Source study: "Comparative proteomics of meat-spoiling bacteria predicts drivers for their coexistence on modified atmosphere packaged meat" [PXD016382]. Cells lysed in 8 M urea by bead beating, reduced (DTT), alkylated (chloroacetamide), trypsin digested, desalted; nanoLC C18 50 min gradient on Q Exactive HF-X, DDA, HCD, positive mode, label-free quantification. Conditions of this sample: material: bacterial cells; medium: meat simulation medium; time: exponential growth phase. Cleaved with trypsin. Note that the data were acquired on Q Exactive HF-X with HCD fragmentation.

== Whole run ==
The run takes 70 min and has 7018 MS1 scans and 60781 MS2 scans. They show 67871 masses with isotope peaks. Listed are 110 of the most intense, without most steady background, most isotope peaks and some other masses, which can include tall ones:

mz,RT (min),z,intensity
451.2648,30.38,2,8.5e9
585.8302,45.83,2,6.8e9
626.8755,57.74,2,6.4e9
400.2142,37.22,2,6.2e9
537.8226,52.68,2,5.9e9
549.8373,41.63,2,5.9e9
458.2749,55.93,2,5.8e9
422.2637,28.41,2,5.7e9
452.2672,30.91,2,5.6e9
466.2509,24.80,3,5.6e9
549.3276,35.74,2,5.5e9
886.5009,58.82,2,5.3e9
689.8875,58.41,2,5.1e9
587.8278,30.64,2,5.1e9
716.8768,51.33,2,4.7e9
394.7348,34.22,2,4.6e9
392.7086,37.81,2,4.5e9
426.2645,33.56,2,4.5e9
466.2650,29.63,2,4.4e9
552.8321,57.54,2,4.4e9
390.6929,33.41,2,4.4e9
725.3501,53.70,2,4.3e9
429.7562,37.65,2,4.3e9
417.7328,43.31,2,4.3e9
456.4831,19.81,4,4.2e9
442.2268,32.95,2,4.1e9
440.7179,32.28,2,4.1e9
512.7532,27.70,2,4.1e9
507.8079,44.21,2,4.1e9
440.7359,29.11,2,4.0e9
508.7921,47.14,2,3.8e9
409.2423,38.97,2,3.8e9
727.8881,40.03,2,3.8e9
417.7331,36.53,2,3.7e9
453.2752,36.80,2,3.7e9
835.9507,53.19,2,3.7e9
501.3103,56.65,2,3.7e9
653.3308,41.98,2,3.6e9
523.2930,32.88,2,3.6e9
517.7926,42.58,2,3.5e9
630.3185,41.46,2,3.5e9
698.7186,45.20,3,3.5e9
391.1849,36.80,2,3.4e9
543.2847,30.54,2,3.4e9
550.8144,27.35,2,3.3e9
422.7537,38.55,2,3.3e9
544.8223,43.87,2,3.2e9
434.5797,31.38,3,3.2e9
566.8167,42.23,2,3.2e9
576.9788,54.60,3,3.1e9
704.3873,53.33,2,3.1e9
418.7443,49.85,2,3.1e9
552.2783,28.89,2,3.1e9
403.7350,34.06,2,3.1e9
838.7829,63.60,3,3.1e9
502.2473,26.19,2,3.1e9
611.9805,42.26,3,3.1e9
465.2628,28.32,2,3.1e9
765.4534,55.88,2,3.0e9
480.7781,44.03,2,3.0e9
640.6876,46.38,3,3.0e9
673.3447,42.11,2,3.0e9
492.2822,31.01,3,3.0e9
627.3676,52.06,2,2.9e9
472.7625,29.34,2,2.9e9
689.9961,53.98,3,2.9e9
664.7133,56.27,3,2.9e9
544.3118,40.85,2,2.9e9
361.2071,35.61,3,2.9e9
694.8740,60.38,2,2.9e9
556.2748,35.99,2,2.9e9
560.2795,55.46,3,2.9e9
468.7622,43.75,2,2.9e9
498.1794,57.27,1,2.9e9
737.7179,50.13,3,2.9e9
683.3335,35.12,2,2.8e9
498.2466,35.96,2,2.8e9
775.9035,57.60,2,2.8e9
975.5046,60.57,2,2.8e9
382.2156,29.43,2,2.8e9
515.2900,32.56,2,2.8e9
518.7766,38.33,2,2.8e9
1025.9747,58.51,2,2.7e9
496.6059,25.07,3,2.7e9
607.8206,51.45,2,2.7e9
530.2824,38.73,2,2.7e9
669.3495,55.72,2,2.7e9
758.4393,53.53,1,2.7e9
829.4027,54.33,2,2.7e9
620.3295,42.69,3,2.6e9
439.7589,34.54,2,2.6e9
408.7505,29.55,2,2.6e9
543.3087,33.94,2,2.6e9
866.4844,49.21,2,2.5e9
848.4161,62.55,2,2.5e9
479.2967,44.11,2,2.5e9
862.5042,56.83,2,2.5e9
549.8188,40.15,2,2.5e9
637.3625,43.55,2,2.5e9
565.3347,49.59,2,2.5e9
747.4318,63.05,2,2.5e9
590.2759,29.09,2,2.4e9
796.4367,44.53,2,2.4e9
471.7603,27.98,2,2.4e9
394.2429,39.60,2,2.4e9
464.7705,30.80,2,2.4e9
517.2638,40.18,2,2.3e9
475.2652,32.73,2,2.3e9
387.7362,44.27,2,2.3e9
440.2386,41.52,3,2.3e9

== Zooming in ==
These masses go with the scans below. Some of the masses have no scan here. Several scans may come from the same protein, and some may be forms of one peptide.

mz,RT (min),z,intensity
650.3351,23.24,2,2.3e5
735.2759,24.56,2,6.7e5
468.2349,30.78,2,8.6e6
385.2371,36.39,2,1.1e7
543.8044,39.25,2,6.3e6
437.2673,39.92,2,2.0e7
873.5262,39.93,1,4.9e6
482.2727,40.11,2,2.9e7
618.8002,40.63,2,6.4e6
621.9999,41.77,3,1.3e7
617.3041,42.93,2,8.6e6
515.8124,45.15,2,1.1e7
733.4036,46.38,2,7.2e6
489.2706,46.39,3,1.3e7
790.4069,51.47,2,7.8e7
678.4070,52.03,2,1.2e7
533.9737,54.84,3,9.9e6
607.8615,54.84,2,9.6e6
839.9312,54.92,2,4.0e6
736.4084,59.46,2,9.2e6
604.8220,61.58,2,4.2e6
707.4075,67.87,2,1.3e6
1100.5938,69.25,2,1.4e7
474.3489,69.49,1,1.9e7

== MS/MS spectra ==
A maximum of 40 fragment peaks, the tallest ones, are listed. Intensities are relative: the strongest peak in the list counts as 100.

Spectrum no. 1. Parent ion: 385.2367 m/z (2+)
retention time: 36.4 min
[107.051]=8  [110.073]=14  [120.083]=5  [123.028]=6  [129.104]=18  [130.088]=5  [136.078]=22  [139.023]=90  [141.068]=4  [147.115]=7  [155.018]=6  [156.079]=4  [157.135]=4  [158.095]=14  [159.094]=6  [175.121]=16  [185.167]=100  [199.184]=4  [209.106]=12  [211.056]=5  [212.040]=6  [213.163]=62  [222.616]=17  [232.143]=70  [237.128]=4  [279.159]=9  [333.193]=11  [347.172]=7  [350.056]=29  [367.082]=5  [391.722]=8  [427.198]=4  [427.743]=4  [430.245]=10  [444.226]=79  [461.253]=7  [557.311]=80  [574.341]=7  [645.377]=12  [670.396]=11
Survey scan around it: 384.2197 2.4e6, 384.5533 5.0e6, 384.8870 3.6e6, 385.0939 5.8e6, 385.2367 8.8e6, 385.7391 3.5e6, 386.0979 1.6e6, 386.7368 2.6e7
Peak labels: 175.121 [y1 +R], 232.143 [y2 +G], 347.172 [y3 +D], 444.226 [y4 +P], 222.616 [y4²⁺], 557.311 [y5 +L], 279.159 [y5²⁺], 670.396 [y6 +I], 213.163 [b2 +VI], 158.095 [y1-NH3], 427.198 [y4-NH3], 185.167 [a2]
Putative peptide: VILPDGR, 0.99
Source protein: Ribonuclease Z (rnz, A0A9Q3SW69)

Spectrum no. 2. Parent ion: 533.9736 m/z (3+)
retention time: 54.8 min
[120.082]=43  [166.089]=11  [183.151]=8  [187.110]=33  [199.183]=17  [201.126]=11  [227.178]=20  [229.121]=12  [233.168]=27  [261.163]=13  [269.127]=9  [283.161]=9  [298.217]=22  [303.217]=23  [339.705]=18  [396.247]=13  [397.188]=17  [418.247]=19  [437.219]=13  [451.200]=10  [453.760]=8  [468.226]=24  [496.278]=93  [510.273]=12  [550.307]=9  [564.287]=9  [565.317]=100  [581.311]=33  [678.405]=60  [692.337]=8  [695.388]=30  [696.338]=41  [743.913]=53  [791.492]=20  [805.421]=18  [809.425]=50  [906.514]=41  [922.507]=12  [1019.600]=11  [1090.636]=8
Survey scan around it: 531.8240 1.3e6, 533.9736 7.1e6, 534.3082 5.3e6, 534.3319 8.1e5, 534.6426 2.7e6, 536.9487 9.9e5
Peak labels: 303.217 [y2 +RK], 418.247 [y3 +D], 565.317 [y4 +F], 283.161 [y4²⁺], 678.405 [y5 +L], 339.705 [y5²⁺], 791.492 [y6 +I], 396.247 [y6²⁺], 906.514 [y7 +D], 453.760 [y7²⁺], 1019.600 [y8 +I], 1090.636 [y9 +A], 695.388 [y12²⁺ +GNQ], 743.913 [y13²⁺ +P], 496.278 [y13³⁺], 510.273 [b5], 581.311 [b6 +A], 809.425 [b8 +ID], 922.507 [b9 +I], 564.287 [b6-NH3], 183.151 [a2], 199.183 [IL-CO internal], 201.126 [ID-CO internal], 227.178 [IL internal], 229.121 [ID internal], 233.168 [LF-CO internal], 261.163 [LF internal], 269.127 [PGN internal], 397.188 [PGNQ internal], 468.226 [PGNQA internal], 120.082 [imm(F)]
Putative peptide: IPGNQAIDILFDRK, 0.99
Source protein: pyridoxal kinase (KII88_06275, A0AB35FZQ8)

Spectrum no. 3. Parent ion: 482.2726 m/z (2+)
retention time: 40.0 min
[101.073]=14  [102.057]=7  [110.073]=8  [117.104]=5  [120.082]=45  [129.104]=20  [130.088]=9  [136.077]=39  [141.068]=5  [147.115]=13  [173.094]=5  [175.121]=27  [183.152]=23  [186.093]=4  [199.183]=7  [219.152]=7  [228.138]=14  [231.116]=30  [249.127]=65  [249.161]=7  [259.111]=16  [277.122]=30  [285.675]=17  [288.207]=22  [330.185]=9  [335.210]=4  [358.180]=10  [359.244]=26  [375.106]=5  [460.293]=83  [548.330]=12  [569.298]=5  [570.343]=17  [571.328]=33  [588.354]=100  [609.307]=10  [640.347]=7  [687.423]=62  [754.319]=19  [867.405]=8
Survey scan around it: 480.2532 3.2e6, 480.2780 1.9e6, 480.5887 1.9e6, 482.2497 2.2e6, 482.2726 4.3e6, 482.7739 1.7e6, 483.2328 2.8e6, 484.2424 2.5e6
Peak labels: 175.121 [y1 +R], 288.207 [y2 +L], 359.244 [y3 +A], 460.293 [y4 +T], 588.354 [y5 +Q], 687.423 [y6 +V], 277.122 [b2 +EF], 570.343 [y5-H2O], 571.328 [y5-NH3], 285.675 [y5-H2O²⁺], 335.210 [y6-H2O²⁺], 259.111 [b2-H2O], 358.180 [b3-H2O], 102.057 [a1], 249.127 [a2], 173.094 [TA internal], 228.138 [VQ internal], 101.073 [imm(Q)], 120.082 [imm(F)]
Putative peptide: EFVQTALR, 0.99
Source protein: Ribonuclease Z (rnz, A0A9Q3SW69)

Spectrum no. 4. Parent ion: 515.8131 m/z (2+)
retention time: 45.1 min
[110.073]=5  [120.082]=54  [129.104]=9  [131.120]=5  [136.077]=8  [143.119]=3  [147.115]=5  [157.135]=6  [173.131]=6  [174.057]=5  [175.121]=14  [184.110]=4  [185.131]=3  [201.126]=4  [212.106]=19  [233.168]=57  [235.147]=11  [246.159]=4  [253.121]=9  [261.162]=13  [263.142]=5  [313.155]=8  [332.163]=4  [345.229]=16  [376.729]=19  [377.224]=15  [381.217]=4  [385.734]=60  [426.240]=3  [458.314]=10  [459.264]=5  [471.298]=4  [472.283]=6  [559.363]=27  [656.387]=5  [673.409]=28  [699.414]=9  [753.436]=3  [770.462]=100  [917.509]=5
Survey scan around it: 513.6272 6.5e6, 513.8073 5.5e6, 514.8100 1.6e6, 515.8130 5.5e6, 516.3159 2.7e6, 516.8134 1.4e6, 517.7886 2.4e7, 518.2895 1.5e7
Peak labels: 175.121 [y1 +R], 246.159 [y2 +A], 345.229 [y3 +V], 458.314 [y4 +I], 559.363 [y5 +T], 673.409 [y6 +N], 770.462 [y7 +P], 385.734 [y7²⁺], 261.162 [b2 +IF], 656.387 [y6-NH3], 753.436 [y7-NH3], 376.729 [y7-H2O²⁺], 377.224 [y7-NH3²⁺], 233.168 [a2], 184.110 [PN-CO internal], 212.106 [PN internal], 313.155 [PNT internal], 426.240 [PNTI internal], 120.082 [imm(F)]
Putative peptide: IFPNTIVAR, 0.99
Source protein: a variant or close relative of Ribonuclease Z (rnz, A0A9Q3SW69)

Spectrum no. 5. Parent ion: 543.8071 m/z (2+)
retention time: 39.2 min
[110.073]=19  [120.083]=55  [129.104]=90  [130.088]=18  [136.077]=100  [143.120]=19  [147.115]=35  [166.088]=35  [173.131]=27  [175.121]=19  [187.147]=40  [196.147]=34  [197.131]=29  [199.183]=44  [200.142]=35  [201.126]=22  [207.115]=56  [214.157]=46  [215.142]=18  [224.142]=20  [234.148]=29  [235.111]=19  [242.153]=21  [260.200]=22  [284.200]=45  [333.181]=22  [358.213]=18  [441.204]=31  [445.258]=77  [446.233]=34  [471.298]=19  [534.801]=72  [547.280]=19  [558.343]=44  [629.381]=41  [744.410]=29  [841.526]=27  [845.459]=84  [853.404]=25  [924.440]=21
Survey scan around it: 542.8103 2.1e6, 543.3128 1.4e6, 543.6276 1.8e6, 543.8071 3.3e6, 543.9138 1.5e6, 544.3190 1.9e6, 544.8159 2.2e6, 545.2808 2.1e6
Peak labels: 175.121 [y1 +R], 445.258 [y4 +GVN], 558.343 [y5 +I], 629.381 [y6 +A], 744.410 [y7 +D], 845.459 [y8 +T], 242.153 [b2 +QL], 224.142 [b2-H2O], 441.204 [b4-NH3], 214.157 [a2], 534.801 [parent-H2O²⁺]
Putative peptide: QLTDAIGVNR, 0.99
Source protein: Ribosomal L7Ae/L30e/S12e/Gadd45 family protein (KII88_00885, A0AB35FX25)

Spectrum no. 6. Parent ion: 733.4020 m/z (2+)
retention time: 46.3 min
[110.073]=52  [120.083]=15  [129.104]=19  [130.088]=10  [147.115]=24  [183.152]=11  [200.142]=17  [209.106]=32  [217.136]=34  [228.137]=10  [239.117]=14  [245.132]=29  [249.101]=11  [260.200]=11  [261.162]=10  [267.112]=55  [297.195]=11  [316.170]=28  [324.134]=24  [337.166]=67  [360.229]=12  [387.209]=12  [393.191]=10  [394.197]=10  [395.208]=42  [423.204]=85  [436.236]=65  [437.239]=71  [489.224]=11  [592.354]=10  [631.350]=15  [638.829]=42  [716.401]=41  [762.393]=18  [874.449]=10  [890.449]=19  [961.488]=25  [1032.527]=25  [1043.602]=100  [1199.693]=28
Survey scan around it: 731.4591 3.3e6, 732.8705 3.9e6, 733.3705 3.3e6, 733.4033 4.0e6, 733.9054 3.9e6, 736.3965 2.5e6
Peak labels: 147.115 [y1 +K], 260.200 [y2 +L], 592.354 [y5 +FGQ], 1043.602 [y10], 1199.693 [y12 +GV], 267.112 [b2 +HE], 324.134 [b3 +G], 423.204 [b4 +V], 874.449 [b9], 129.104 [y1-H2O], 130.088 [y1-NH3], 249.101 [b2-H2O], 239.117 [a2], 395.208 [a4], 110.073 [imm(H)], 120.083 [imm(F)]
Putative peptide: HEGVPSGPIFGQLK, 0.90
Source protein: Ribonuclease Z (rnz, A0A9Q3SW69)

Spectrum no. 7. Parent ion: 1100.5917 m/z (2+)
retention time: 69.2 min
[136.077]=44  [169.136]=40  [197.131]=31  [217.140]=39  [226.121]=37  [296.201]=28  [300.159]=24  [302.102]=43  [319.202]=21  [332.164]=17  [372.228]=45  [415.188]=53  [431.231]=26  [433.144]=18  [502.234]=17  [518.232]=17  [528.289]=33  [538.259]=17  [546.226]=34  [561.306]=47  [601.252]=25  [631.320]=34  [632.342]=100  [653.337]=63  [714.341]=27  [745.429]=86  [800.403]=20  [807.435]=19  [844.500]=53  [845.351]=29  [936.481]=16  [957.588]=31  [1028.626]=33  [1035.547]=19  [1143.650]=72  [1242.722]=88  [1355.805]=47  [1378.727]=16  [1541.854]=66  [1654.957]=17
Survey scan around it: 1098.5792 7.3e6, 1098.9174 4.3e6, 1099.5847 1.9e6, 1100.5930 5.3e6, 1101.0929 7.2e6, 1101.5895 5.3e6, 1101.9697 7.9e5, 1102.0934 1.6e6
Peak labels: 538.259 [y4], 807.435 [y7 +GVI], 936.481 [y8 +E], 1035.547 [y9 +V], 1378.727 [y12 +TEI], 136.077 [imm(Y)]
Putative peptide: LSYPVVYTEIVEGVIFEDK, 0.90
Source protein: Ribonuclease Z (rnz, A0A9Q3SW69)
Further peaks fit a co-eluting peptide: IMNGELGEIVDALVIANQTAK, charge 2, m/z 1100.10; its peaks: 319.202 [y3], 561.306 [y5], 632.342 [y6], 745.429 [y7], 844.500 [y8], 957.588 [y9], 1028.626 [y10], 1143.650 [y11], 1242.722 [y12], 1355.805 [y13], 1654.957 [y16]

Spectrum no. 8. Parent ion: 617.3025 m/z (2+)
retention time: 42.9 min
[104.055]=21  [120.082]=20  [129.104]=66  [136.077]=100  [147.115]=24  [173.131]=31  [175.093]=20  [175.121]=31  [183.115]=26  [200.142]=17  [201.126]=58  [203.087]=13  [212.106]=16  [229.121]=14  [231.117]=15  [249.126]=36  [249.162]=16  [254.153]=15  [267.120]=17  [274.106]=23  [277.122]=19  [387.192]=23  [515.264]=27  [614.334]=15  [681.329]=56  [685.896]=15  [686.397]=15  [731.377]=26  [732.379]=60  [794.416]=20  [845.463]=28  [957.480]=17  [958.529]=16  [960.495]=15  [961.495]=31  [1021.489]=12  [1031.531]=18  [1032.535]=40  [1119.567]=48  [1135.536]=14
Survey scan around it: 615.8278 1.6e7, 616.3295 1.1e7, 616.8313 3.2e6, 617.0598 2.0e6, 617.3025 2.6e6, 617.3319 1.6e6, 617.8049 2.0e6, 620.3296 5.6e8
Peak labels: 147.115 [y1 +K], 681.329 [y5], 794.416 [y6 +I], 957.480 [y7 +Y], 277.122 [b2 +EF], 129.104 [y1-H2O], 249.126 [a2], 120.082 [imm(F)], 136.077 [imm(Y)]
Putative peptide: EFYIYQQDK, 0.98
Source protein: pyridoxal kinase (KII88_06275, A0AB35FZQ8)

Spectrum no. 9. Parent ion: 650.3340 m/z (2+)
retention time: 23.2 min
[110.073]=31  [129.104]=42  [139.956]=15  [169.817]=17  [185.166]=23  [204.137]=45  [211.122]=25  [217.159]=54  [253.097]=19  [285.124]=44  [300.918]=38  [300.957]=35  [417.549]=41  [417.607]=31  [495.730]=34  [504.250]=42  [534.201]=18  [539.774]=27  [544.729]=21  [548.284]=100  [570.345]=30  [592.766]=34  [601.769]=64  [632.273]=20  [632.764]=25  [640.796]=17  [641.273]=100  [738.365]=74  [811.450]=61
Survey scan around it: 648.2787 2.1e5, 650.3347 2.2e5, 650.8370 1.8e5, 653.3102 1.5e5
Peak labels: none
Putative peptide: no confident match

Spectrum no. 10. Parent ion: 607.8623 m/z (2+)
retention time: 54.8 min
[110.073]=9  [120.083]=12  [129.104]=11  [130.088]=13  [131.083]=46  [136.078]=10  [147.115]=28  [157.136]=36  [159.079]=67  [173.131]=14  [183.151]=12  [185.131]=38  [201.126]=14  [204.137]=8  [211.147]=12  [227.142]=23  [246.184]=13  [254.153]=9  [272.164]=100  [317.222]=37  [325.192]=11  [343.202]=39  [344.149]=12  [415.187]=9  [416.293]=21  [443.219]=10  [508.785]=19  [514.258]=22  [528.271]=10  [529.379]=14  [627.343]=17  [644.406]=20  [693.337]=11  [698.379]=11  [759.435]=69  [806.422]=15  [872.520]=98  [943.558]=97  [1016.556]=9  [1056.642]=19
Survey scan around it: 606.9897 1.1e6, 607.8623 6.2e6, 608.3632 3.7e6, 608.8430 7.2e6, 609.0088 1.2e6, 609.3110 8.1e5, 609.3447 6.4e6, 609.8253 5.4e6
Peak labels: 147.115 [y1 +K], 246.184 [y2 +V], 317.222 [y3 +A], 416.293 [y4 +V], 529.379 [y5 +I], 644.406 [y6 +D], 759.435 [y7 +D], 872.520 [y8 +L], 943.558 [y9 +A], 1056.642 [y10 +L], 159.079 [b2 +SA], 272.164 [b3 +L], 343.202 [b4 +A], 129.104 [y1-H2O], 130.088 [y1-NH3], 254.153 [b3-H2O], 325.192 [b4-H2O], 131.083 [a2], 157.136 [AL-CO internal], 185.131 [AL internal], 344.149 [LDD internal], 415.187 [ALDD internal], 443.219 [DDIV internal]
Putative peptide: SALALDDIVAVK, 0.99
Source protein: pyridoxal kinase (KII88_06275, A0AB35FZQ8)

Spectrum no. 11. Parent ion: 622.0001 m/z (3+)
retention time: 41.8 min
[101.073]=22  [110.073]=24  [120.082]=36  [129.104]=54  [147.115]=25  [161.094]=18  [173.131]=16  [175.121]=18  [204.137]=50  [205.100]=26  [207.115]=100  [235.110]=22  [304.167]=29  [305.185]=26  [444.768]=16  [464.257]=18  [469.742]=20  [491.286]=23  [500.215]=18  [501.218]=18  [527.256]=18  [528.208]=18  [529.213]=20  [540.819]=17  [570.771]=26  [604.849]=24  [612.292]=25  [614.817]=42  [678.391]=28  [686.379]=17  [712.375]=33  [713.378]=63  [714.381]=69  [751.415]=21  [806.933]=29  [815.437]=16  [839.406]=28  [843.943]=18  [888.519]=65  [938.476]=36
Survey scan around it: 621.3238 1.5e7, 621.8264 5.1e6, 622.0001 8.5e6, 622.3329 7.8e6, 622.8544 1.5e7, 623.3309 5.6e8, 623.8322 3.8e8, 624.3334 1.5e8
Peak labels: 147.115 [y1 +K], 464.257 [y4 +YGP], 678.391 [y6 +TI], 444.768 [y8²⁺ +PL], 751.415 [y14²⁺], 815.437 [y15²⁺ +Q], 235.110 [b2 +SF], 129.104 [y1-H2O], 714.381 [y13-NH3²⁺], 806.933 [y15-NH3²⁺], 207.115 [a2], 101.073 [imm(Q)], 120.082 [imm(F)]
Putative peptide: SFQGANKNEPLTIYGPK, 0.90
Source protein: Ribonuclease Z (rnz, A0A9Q3SW69)

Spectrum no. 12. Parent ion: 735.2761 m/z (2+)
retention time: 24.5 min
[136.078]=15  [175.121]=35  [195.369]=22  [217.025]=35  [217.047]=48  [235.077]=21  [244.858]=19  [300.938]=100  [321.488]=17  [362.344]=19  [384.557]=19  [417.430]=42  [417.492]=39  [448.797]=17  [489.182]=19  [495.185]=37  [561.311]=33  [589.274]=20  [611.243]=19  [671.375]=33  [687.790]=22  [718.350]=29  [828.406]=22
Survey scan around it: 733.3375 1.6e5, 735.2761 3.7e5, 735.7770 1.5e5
Peak labels: none
Putative peptide: no confident match

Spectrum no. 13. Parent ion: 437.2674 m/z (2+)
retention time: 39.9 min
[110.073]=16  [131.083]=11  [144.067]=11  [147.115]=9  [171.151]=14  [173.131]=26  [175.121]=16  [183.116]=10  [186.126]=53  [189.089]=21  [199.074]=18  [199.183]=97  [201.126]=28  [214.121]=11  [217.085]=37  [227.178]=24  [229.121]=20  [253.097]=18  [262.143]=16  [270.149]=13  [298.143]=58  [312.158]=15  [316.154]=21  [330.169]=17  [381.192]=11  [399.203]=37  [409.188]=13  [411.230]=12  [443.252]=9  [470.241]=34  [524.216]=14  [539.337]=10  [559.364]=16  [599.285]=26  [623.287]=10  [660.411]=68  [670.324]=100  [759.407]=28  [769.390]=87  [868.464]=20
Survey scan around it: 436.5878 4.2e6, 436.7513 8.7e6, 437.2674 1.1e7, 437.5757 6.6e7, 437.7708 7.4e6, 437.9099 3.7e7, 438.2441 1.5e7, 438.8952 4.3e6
Peak labels: 175.121 [y1 +R], 559.364 [y5], 660.411 [y6 +T], 214.121 [b2 +NV], 298.143 [b3-NH3], 186.126 [a2]
Putative peptide: NVTSIALR, 0.90
Source protein: Ribonuclease Z (rnz, A0A9Q3SW69)

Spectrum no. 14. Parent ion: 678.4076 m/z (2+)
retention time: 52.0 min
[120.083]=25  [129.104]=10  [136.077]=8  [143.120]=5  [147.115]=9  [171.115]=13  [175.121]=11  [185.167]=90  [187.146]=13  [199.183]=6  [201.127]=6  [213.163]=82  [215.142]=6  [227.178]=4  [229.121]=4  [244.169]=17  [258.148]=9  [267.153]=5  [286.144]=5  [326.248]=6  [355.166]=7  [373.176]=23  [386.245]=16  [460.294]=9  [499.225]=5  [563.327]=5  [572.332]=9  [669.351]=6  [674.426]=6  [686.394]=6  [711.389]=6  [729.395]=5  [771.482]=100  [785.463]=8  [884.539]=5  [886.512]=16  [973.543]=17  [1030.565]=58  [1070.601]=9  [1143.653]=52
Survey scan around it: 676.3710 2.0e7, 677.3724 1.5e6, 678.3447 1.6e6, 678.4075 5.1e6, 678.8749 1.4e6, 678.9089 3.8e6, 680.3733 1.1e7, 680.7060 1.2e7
Peak labels: 175.121 [y1 +R], 460.294 [y4 +TAI], 674.426 [y6 +TL], 771.482 [y7 +P], 386.245 [y7²⁺], 886.512 [y8 +D], 973.543 [y9 +S], 1030.565 [y10 +G], 1143.653 [y11 +L], 572.332 [y11²⁺], 213.163 [b2 +LV], 326.248 [b3 +L], 563.327 [y11-H2O²⁺], 185.167 [a2], 143.120 [LG-CO internal], 171.115 [LG internal], 187.146 [TL-CO internal], 215.142 [TL internal], 258.148 [LGS internal], 373.176 [LGSD internal]
Putative peptide: LVLGSDPTLTAIR, 0.99
Source protein: Ribosomal L7Ae/L30e/S12e/Gadd45 family protein (KII88_00885, A0AB35FX25)

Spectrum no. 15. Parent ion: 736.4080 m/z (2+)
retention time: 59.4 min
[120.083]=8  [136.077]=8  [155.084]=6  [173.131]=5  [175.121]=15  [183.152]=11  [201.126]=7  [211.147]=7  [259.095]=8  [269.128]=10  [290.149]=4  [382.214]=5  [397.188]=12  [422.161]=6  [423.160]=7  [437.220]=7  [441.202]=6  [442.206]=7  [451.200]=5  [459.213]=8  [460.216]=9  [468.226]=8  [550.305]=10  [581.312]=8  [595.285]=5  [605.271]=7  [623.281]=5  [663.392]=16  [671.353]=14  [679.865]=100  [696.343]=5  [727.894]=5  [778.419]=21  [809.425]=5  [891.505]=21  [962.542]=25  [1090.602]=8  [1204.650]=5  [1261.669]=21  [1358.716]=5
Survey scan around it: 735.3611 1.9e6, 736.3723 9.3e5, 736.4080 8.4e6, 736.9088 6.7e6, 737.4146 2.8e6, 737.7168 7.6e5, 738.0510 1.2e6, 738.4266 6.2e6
Compared with scan 2, this peptide measures about 128.10 Da lighter. Shared peaks include scan 2's b6 and b8. Moved by the same mass: scan 2's y2 to 175.121 (y1 here), y3 to 290.149 (y2 here), y4 to 437.220 (y3 here), y5 to 550.305 (y4 here), y6 to 663.392 (y5 here).
Peak labels: 175.121 [y1 +R], 290.149 [y2 +D], 437.220 [y3 +F], 550.305 [y4 +L], 663.392 [y5 +I], 778.419 [y6 +D], 891.505 [y7 +I], 962.542 [y8 +A], 1090.602 [y9 +Q], 1204.650 [y10 +N], 1261.669 [y11 +G], 1358.716 [y12 +P], 679.865 [y12²⁺], 211.147 [b2 +IP], 382.214 [b4 +GN], 581.312 [b6 +QA], 809.425 [b8 +ID], 671.353 [y12-NH3²⁺], 183.152 [a2], 727.894 [parent-NH3²⁺], 155.084 [PG internal], 269.128 [PGN internal], 397.188 [PGNQ internal], 468.226 [PGNQA internal], 120.083 [imm(F)]
Putative peptide: IPGNQAIDILFDR, 0.99
Source protein: pyridoxal kinase (KII88_06275, A0AB35FZQ8)

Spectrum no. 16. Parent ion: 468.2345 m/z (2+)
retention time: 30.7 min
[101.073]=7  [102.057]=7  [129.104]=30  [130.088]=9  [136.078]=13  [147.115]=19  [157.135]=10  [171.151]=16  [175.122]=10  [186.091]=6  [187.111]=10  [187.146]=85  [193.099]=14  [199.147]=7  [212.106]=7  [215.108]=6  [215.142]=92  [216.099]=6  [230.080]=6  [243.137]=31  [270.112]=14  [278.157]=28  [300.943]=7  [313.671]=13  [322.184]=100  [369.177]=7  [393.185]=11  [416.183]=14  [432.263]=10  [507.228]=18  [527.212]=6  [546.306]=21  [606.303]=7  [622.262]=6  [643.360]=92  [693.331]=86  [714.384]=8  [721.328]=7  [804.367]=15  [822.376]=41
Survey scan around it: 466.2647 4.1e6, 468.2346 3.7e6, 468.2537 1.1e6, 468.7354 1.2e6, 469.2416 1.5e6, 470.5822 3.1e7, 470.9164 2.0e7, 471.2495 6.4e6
Peak labels: 147.115 [y1 +K], 278.157 [y2 +M], 393.185 [y3 +D], 507.228 [y4 +N], 606.303 [y5 +V], 693.331 [y6 +S], 822.376 [y7 +E], 243.137 [b2 +IE], 129.104 [y1-H2O], 130.088 [y1-NH3], 804.367 [y7-H2O], 215.142 [a2], 416.183 [SVND internal], 102.057 [imm(E)]
Putative peptide: IESVNDMK, 0.99
Source protein: pyridoxal kinase (KII88_06275, A0AB35FZQ8)

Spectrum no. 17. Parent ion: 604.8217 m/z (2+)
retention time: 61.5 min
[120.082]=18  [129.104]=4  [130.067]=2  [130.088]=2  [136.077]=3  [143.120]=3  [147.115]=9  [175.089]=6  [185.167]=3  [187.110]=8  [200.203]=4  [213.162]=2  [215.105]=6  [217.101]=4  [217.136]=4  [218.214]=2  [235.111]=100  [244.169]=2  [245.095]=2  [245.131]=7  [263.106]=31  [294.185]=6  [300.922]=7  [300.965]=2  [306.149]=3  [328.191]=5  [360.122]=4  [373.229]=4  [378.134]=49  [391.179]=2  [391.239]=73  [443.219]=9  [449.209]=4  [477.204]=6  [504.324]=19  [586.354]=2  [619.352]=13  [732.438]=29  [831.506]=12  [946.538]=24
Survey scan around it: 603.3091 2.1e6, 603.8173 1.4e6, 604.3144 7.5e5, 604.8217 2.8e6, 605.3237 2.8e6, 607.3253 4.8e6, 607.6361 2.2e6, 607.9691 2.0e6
Peak labels: 147.115 [y1 +K], 294.185 [y2 +F], 391.239 [y3 +P], 504.324 [y4 +I], 619.352 [y5 +D], 732.438 [y6 +I], 831.506 [y7 +V], 946.538 [y8 +D], 263.106 [b2 +DF], 378.134 [b3 +D], 477.204 [b4 +V], 129.104 [y1-H2O], 130.088 [y1-NH3], 373.229 [y3-H2O], 245.095 [b2-H2O], 360.122 [b3-H2O], 235.111 [a2], 449.209 [a4], 185.167 [VI-CO internal], 187.110 [DV-CO internal], 213.162 [VI internal], 215.105 [DV internal], 217.136 [PF-CO internal], 245.131 [PF internal], 328.191 [DVI internal], 443.219 [DVID internal], 120.082 [imm(F)]
Putative peptide: DFDVIDIPFK, 0.99
Source protein: Ribonuclease Z (rnz, A0A9Q3SW69)

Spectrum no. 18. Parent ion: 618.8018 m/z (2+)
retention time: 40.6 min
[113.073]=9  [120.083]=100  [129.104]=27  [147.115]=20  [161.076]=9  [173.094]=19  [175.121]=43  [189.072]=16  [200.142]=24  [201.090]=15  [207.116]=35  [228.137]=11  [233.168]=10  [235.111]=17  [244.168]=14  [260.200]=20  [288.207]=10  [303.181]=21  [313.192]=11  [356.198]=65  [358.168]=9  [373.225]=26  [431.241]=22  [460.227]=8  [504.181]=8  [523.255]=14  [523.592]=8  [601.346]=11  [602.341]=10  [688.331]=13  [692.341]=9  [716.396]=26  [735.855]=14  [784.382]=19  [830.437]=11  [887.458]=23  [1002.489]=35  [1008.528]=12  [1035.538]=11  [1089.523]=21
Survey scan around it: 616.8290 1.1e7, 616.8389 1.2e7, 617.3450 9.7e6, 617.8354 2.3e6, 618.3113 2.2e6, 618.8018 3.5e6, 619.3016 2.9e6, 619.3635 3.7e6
Peak labels: 175.121 [y1 +R], 303.181 [y3 +GA], 431.241 [y4 +Q], 716.396 [y6 +VW], 830.437 [y7 +N], 887.458 [y8 +G], 1002.489 [y9 +D], 1089.523 [y10 +S], 235.111 [b2 +FS], 504.181 [b5-NH3], 207.116 [a2], 120.083 [imm(F)]
Putative peptide: FSDGNVWQGAR, 0.99
Source protein: pyridoxal kinase (KII88_06275, A0AB35FZQ8)

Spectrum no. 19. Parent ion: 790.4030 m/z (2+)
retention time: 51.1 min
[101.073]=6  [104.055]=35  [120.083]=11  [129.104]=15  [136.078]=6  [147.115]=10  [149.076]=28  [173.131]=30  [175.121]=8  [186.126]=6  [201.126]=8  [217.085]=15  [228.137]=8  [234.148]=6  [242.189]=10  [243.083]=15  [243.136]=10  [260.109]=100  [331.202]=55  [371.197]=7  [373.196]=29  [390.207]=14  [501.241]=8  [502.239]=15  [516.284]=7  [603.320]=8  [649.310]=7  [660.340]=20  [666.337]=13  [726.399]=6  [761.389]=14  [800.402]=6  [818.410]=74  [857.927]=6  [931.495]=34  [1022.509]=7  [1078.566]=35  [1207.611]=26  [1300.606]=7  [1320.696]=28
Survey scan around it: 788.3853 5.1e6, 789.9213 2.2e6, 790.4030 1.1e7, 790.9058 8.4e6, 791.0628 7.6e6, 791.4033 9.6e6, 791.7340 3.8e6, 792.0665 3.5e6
Peak labels: 147.115 [y1 +K], 234.148 [y2 +S], 331.202 [y3 +P], 516.284 [y5 +GQ], 603.320 [y6 +S], 660.340 [y7 +G], 761.389 [y8 +T], 818.410 [y9 +G], 931.495 [y10 +L], 1078.566 [y11 +F], 1207.611 [y12 +E], 1320.696 [y13 +L], 260.109 [b2 +MQ], 373.196 [b3 +L], 502.239 [b4 +E], 649.310 [b5 +F], 129.104 [y1-H2O], 800.402 [y9-H2O], 243.083 [b2-NH3], 243.136 [LE internal], 371.197 [QLE internal], 390.207 [LEF internal], 101.073 [imm(Q)], 104.055 [imm(M)], 120.083 [imm(F)]
Putative peptide: MQLEFLGTGSGQPSK, 0.99
Source protein: Ribonuclease Z (rnz, A0A9Q3SW69)

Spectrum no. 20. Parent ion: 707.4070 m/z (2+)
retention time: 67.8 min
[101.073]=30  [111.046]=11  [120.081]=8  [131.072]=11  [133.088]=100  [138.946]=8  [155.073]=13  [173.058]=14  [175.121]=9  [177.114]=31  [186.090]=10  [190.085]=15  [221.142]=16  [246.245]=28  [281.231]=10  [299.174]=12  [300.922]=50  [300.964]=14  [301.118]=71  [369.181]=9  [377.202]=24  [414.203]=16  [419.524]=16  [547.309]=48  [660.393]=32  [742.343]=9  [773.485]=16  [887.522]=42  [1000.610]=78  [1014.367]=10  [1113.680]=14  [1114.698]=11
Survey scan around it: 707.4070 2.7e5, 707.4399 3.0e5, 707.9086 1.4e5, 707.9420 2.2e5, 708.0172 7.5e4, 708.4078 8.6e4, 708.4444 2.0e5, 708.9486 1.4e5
Peak labels: 175.121 [y1 +R], 377.202 [y3 +AM], 547.309 [y5 +GL], 660.393 [y6 +L], 773.485 [y7 +L], 887.522 [y8 +N], 1000.610 [y9 +L], 1113.680 [y10 +I], 173.058 [b2 +DG], 301.118 [b3 +Q], 414.203 [b4 +I], 186.090 [GQ internal], 299.174 [GQI internal], 101.073 [imm(Q)]
Putative peptide: DGQILNLLGLAMR, 0.99
Source protein: Ribosomal L7Ae/L30e/S12e/Gadd45 family protein (KII88_00885, A0AB35FX25)

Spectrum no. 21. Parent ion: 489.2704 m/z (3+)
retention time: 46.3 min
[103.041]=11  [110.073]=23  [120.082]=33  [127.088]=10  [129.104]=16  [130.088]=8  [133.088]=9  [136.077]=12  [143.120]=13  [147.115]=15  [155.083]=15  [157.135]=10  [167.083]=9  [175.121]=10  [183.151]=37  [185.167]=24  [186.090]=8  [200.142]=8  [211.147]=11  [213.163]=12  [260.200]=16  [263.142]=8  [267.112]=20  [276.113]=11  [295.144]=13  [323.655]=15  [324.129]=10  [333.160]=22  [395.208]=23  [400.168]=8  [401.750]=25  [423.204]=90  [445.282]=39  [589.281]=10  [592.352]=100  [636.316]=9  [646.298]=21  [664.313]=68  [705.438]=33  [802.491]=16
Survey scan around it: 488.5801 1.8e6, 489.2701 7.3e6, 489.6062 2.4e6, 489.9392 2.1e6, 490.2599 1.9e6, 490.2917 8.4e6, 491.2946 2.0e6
The same neutral mass as scan 6, in a different charge state and at about the same time. Shared peaks include that scan's b2, b4, y1, y2 and y5.
Peak labels: 147.115 [y1 +K], 260.200 [y2 +L], 445.282 [y4 +GQ], 592.352 [y5 +F], 705.438 [y6 +I], 802.491 [y7 +P], 401.750 [y7²⁺], 267.112 [b2 +HE], 423.204 [b4 +GV], 664.313 [b7 +PSG], 129.104 [y1-H2O], 130.088 [y1-NH3], 589.281 [b6-H2O], 295.144 [b6-H2O²⁺], 646.298 [b7-H2O], 323.655 [b7-H2O²⁺], 395.208 [a4], 636.316 [a7], 127.088 [GP-CO internal], 155.083 [GP internal], 183.151 [PI-CO internal], 186.090 [GQ internal], 211.147 [PI internal], 333.160 [FGQ internal], 110.073 [imm(H)], 120.082 [imm(F)]
Putative peptide: HEGVPSGPIFGQLK, 0.99
Source protein: Ribonuclease Z (rnz, A0A9Q3SW69)

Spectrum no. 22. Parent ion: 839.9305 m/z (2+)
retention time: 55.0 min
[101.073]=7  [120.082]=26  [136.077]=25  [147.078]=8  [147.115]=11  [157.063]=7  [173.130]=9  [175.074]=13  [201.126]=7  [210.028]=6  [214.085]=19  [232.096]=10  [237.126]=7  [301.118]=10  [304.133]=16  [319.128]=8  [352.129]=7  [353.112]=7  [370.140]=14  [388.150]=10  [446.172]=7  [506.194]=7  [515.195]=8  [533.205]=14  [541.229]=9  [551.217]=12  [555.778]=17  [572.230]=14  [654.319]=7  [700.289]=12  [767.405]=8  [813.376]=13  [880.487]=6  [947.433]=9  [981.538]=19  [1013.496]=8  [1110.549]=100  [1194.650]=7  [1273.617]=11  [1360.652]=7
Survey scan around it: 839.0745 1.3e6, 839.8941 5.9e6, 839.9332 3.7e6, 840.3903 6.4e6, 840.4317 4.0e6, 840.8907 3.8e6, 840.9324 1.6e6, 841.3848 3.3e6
Peak labels: 147.115 [y1 +K], 654.319 [y5], 767.405 [y6 +I], 880.487 [y7 +L], 981.538 [y8 +T], 1194.650 [y10 +NV], 175.074 [b2 +SS], 157.063 [b2-H2O], 304.133 [b3-H2O], 147.078 [a2], 101.073 [imm(Q)], 120.082 [imm(F)], 136.077 [imm(Y)]
Putative peptide: SSFYNVTLIQDYTK, 0.99
Source protein: Ribosomal L7Ae/L30e/S12e/Gadd45 family protein (KII88_00885, A0AB35FX25)

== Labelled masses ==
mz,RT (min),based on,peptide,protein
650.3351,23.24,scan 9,unlabelled,-
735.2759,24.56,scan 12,unlabelled,-
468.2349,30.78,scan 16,IESVNDMK,pyridoxal kinase (A0AB35FZQ8)
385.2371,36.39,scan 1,VILPDGR,rnz
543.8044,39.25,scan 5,QLTDAIGVNR,Ribosomal L7Ae/L30e/S12e/Gadd45 family protein (A0AB35FX25)
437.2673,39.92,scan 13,NVTSIALR,rnz
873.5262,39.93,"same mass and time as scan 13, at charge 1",NVTSIALR,rnz
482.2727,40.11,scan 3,EFVQTALR,rnz
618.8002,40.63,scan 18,FSDGNVWQGAR,pyridoxal kinase (A0AB35FZQ8)
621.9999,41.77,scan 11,SFQGANKNEPLTIYGPK,rnz
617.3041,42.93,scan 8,EFYIYQQDK,pyridoxal kinase (A0AB35FZQ8)
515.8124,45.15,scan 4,IFPNTIVAR,a variant or close relative of rnz
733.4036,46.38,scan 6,HEGVPSGPIFGQLK,rnz
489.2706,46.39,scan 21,HEGVPSGPIFGQLK,rnz
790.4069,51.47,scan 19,MQLEFLGTGSGQPSK,rnz
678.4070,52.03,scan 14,LVLGSDPTLTAIR,Ribosomal L7Ae/L30e/S12e/Gadd45 family protein (A0AB35FX25)
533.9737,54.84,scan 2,IPGNQAIDILFDRK,pyridoxal kinase (A0AB35FZQ8)
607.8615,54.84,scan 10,SALALDDIVAVK,pyridoxal kinase (A0AB35FZQ8)
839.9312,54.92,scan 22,SSFYNVTLIQDYTK,Ribosomal L7Ae/L30e/S12e/Gadd45 family protein (A0AB35FX25)
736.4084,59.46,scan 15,IPGNQAIDILFDR,pyridoxal kinase (A0AB35FZQ8)
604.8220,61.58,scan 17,DFDVIDIPFK,rnz
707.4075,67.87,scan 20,DGQILNLLGLAMR,Ribosomal L7Ae/L30e/S12e/Gadd45 family protein (A0AB35FX25)
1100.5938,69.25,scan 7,LSYPVVYTEIVEGVIFEDK,rnz
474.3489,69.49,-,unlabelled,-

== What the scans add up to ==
- Scans 1, 3, 4, 6, 7, 11, 13, 17, 19 and 21: 9 peptides of Ribonuclease Z (rnz, A0A9Q3SW69) or of its close relatives.
- Scans 2, 8, 10, 15, 16 and 18: 6 peptides of pyridoxal kinase (KII88_06275, A0AB35FZQ8). These scans cover residues 64-75, 148-155, 177-199 and 253-263 of its 271 residues.
- Scans 5, 14, 20 and 22: 4 peptides of Ribosomal L7Ae/L30e/S12e/Gadd45 family protein (KII88_00885, A0AB35FX25). These scans cover residues 5-17, 21-33, 58-71 and 73-82 of its 106 residues.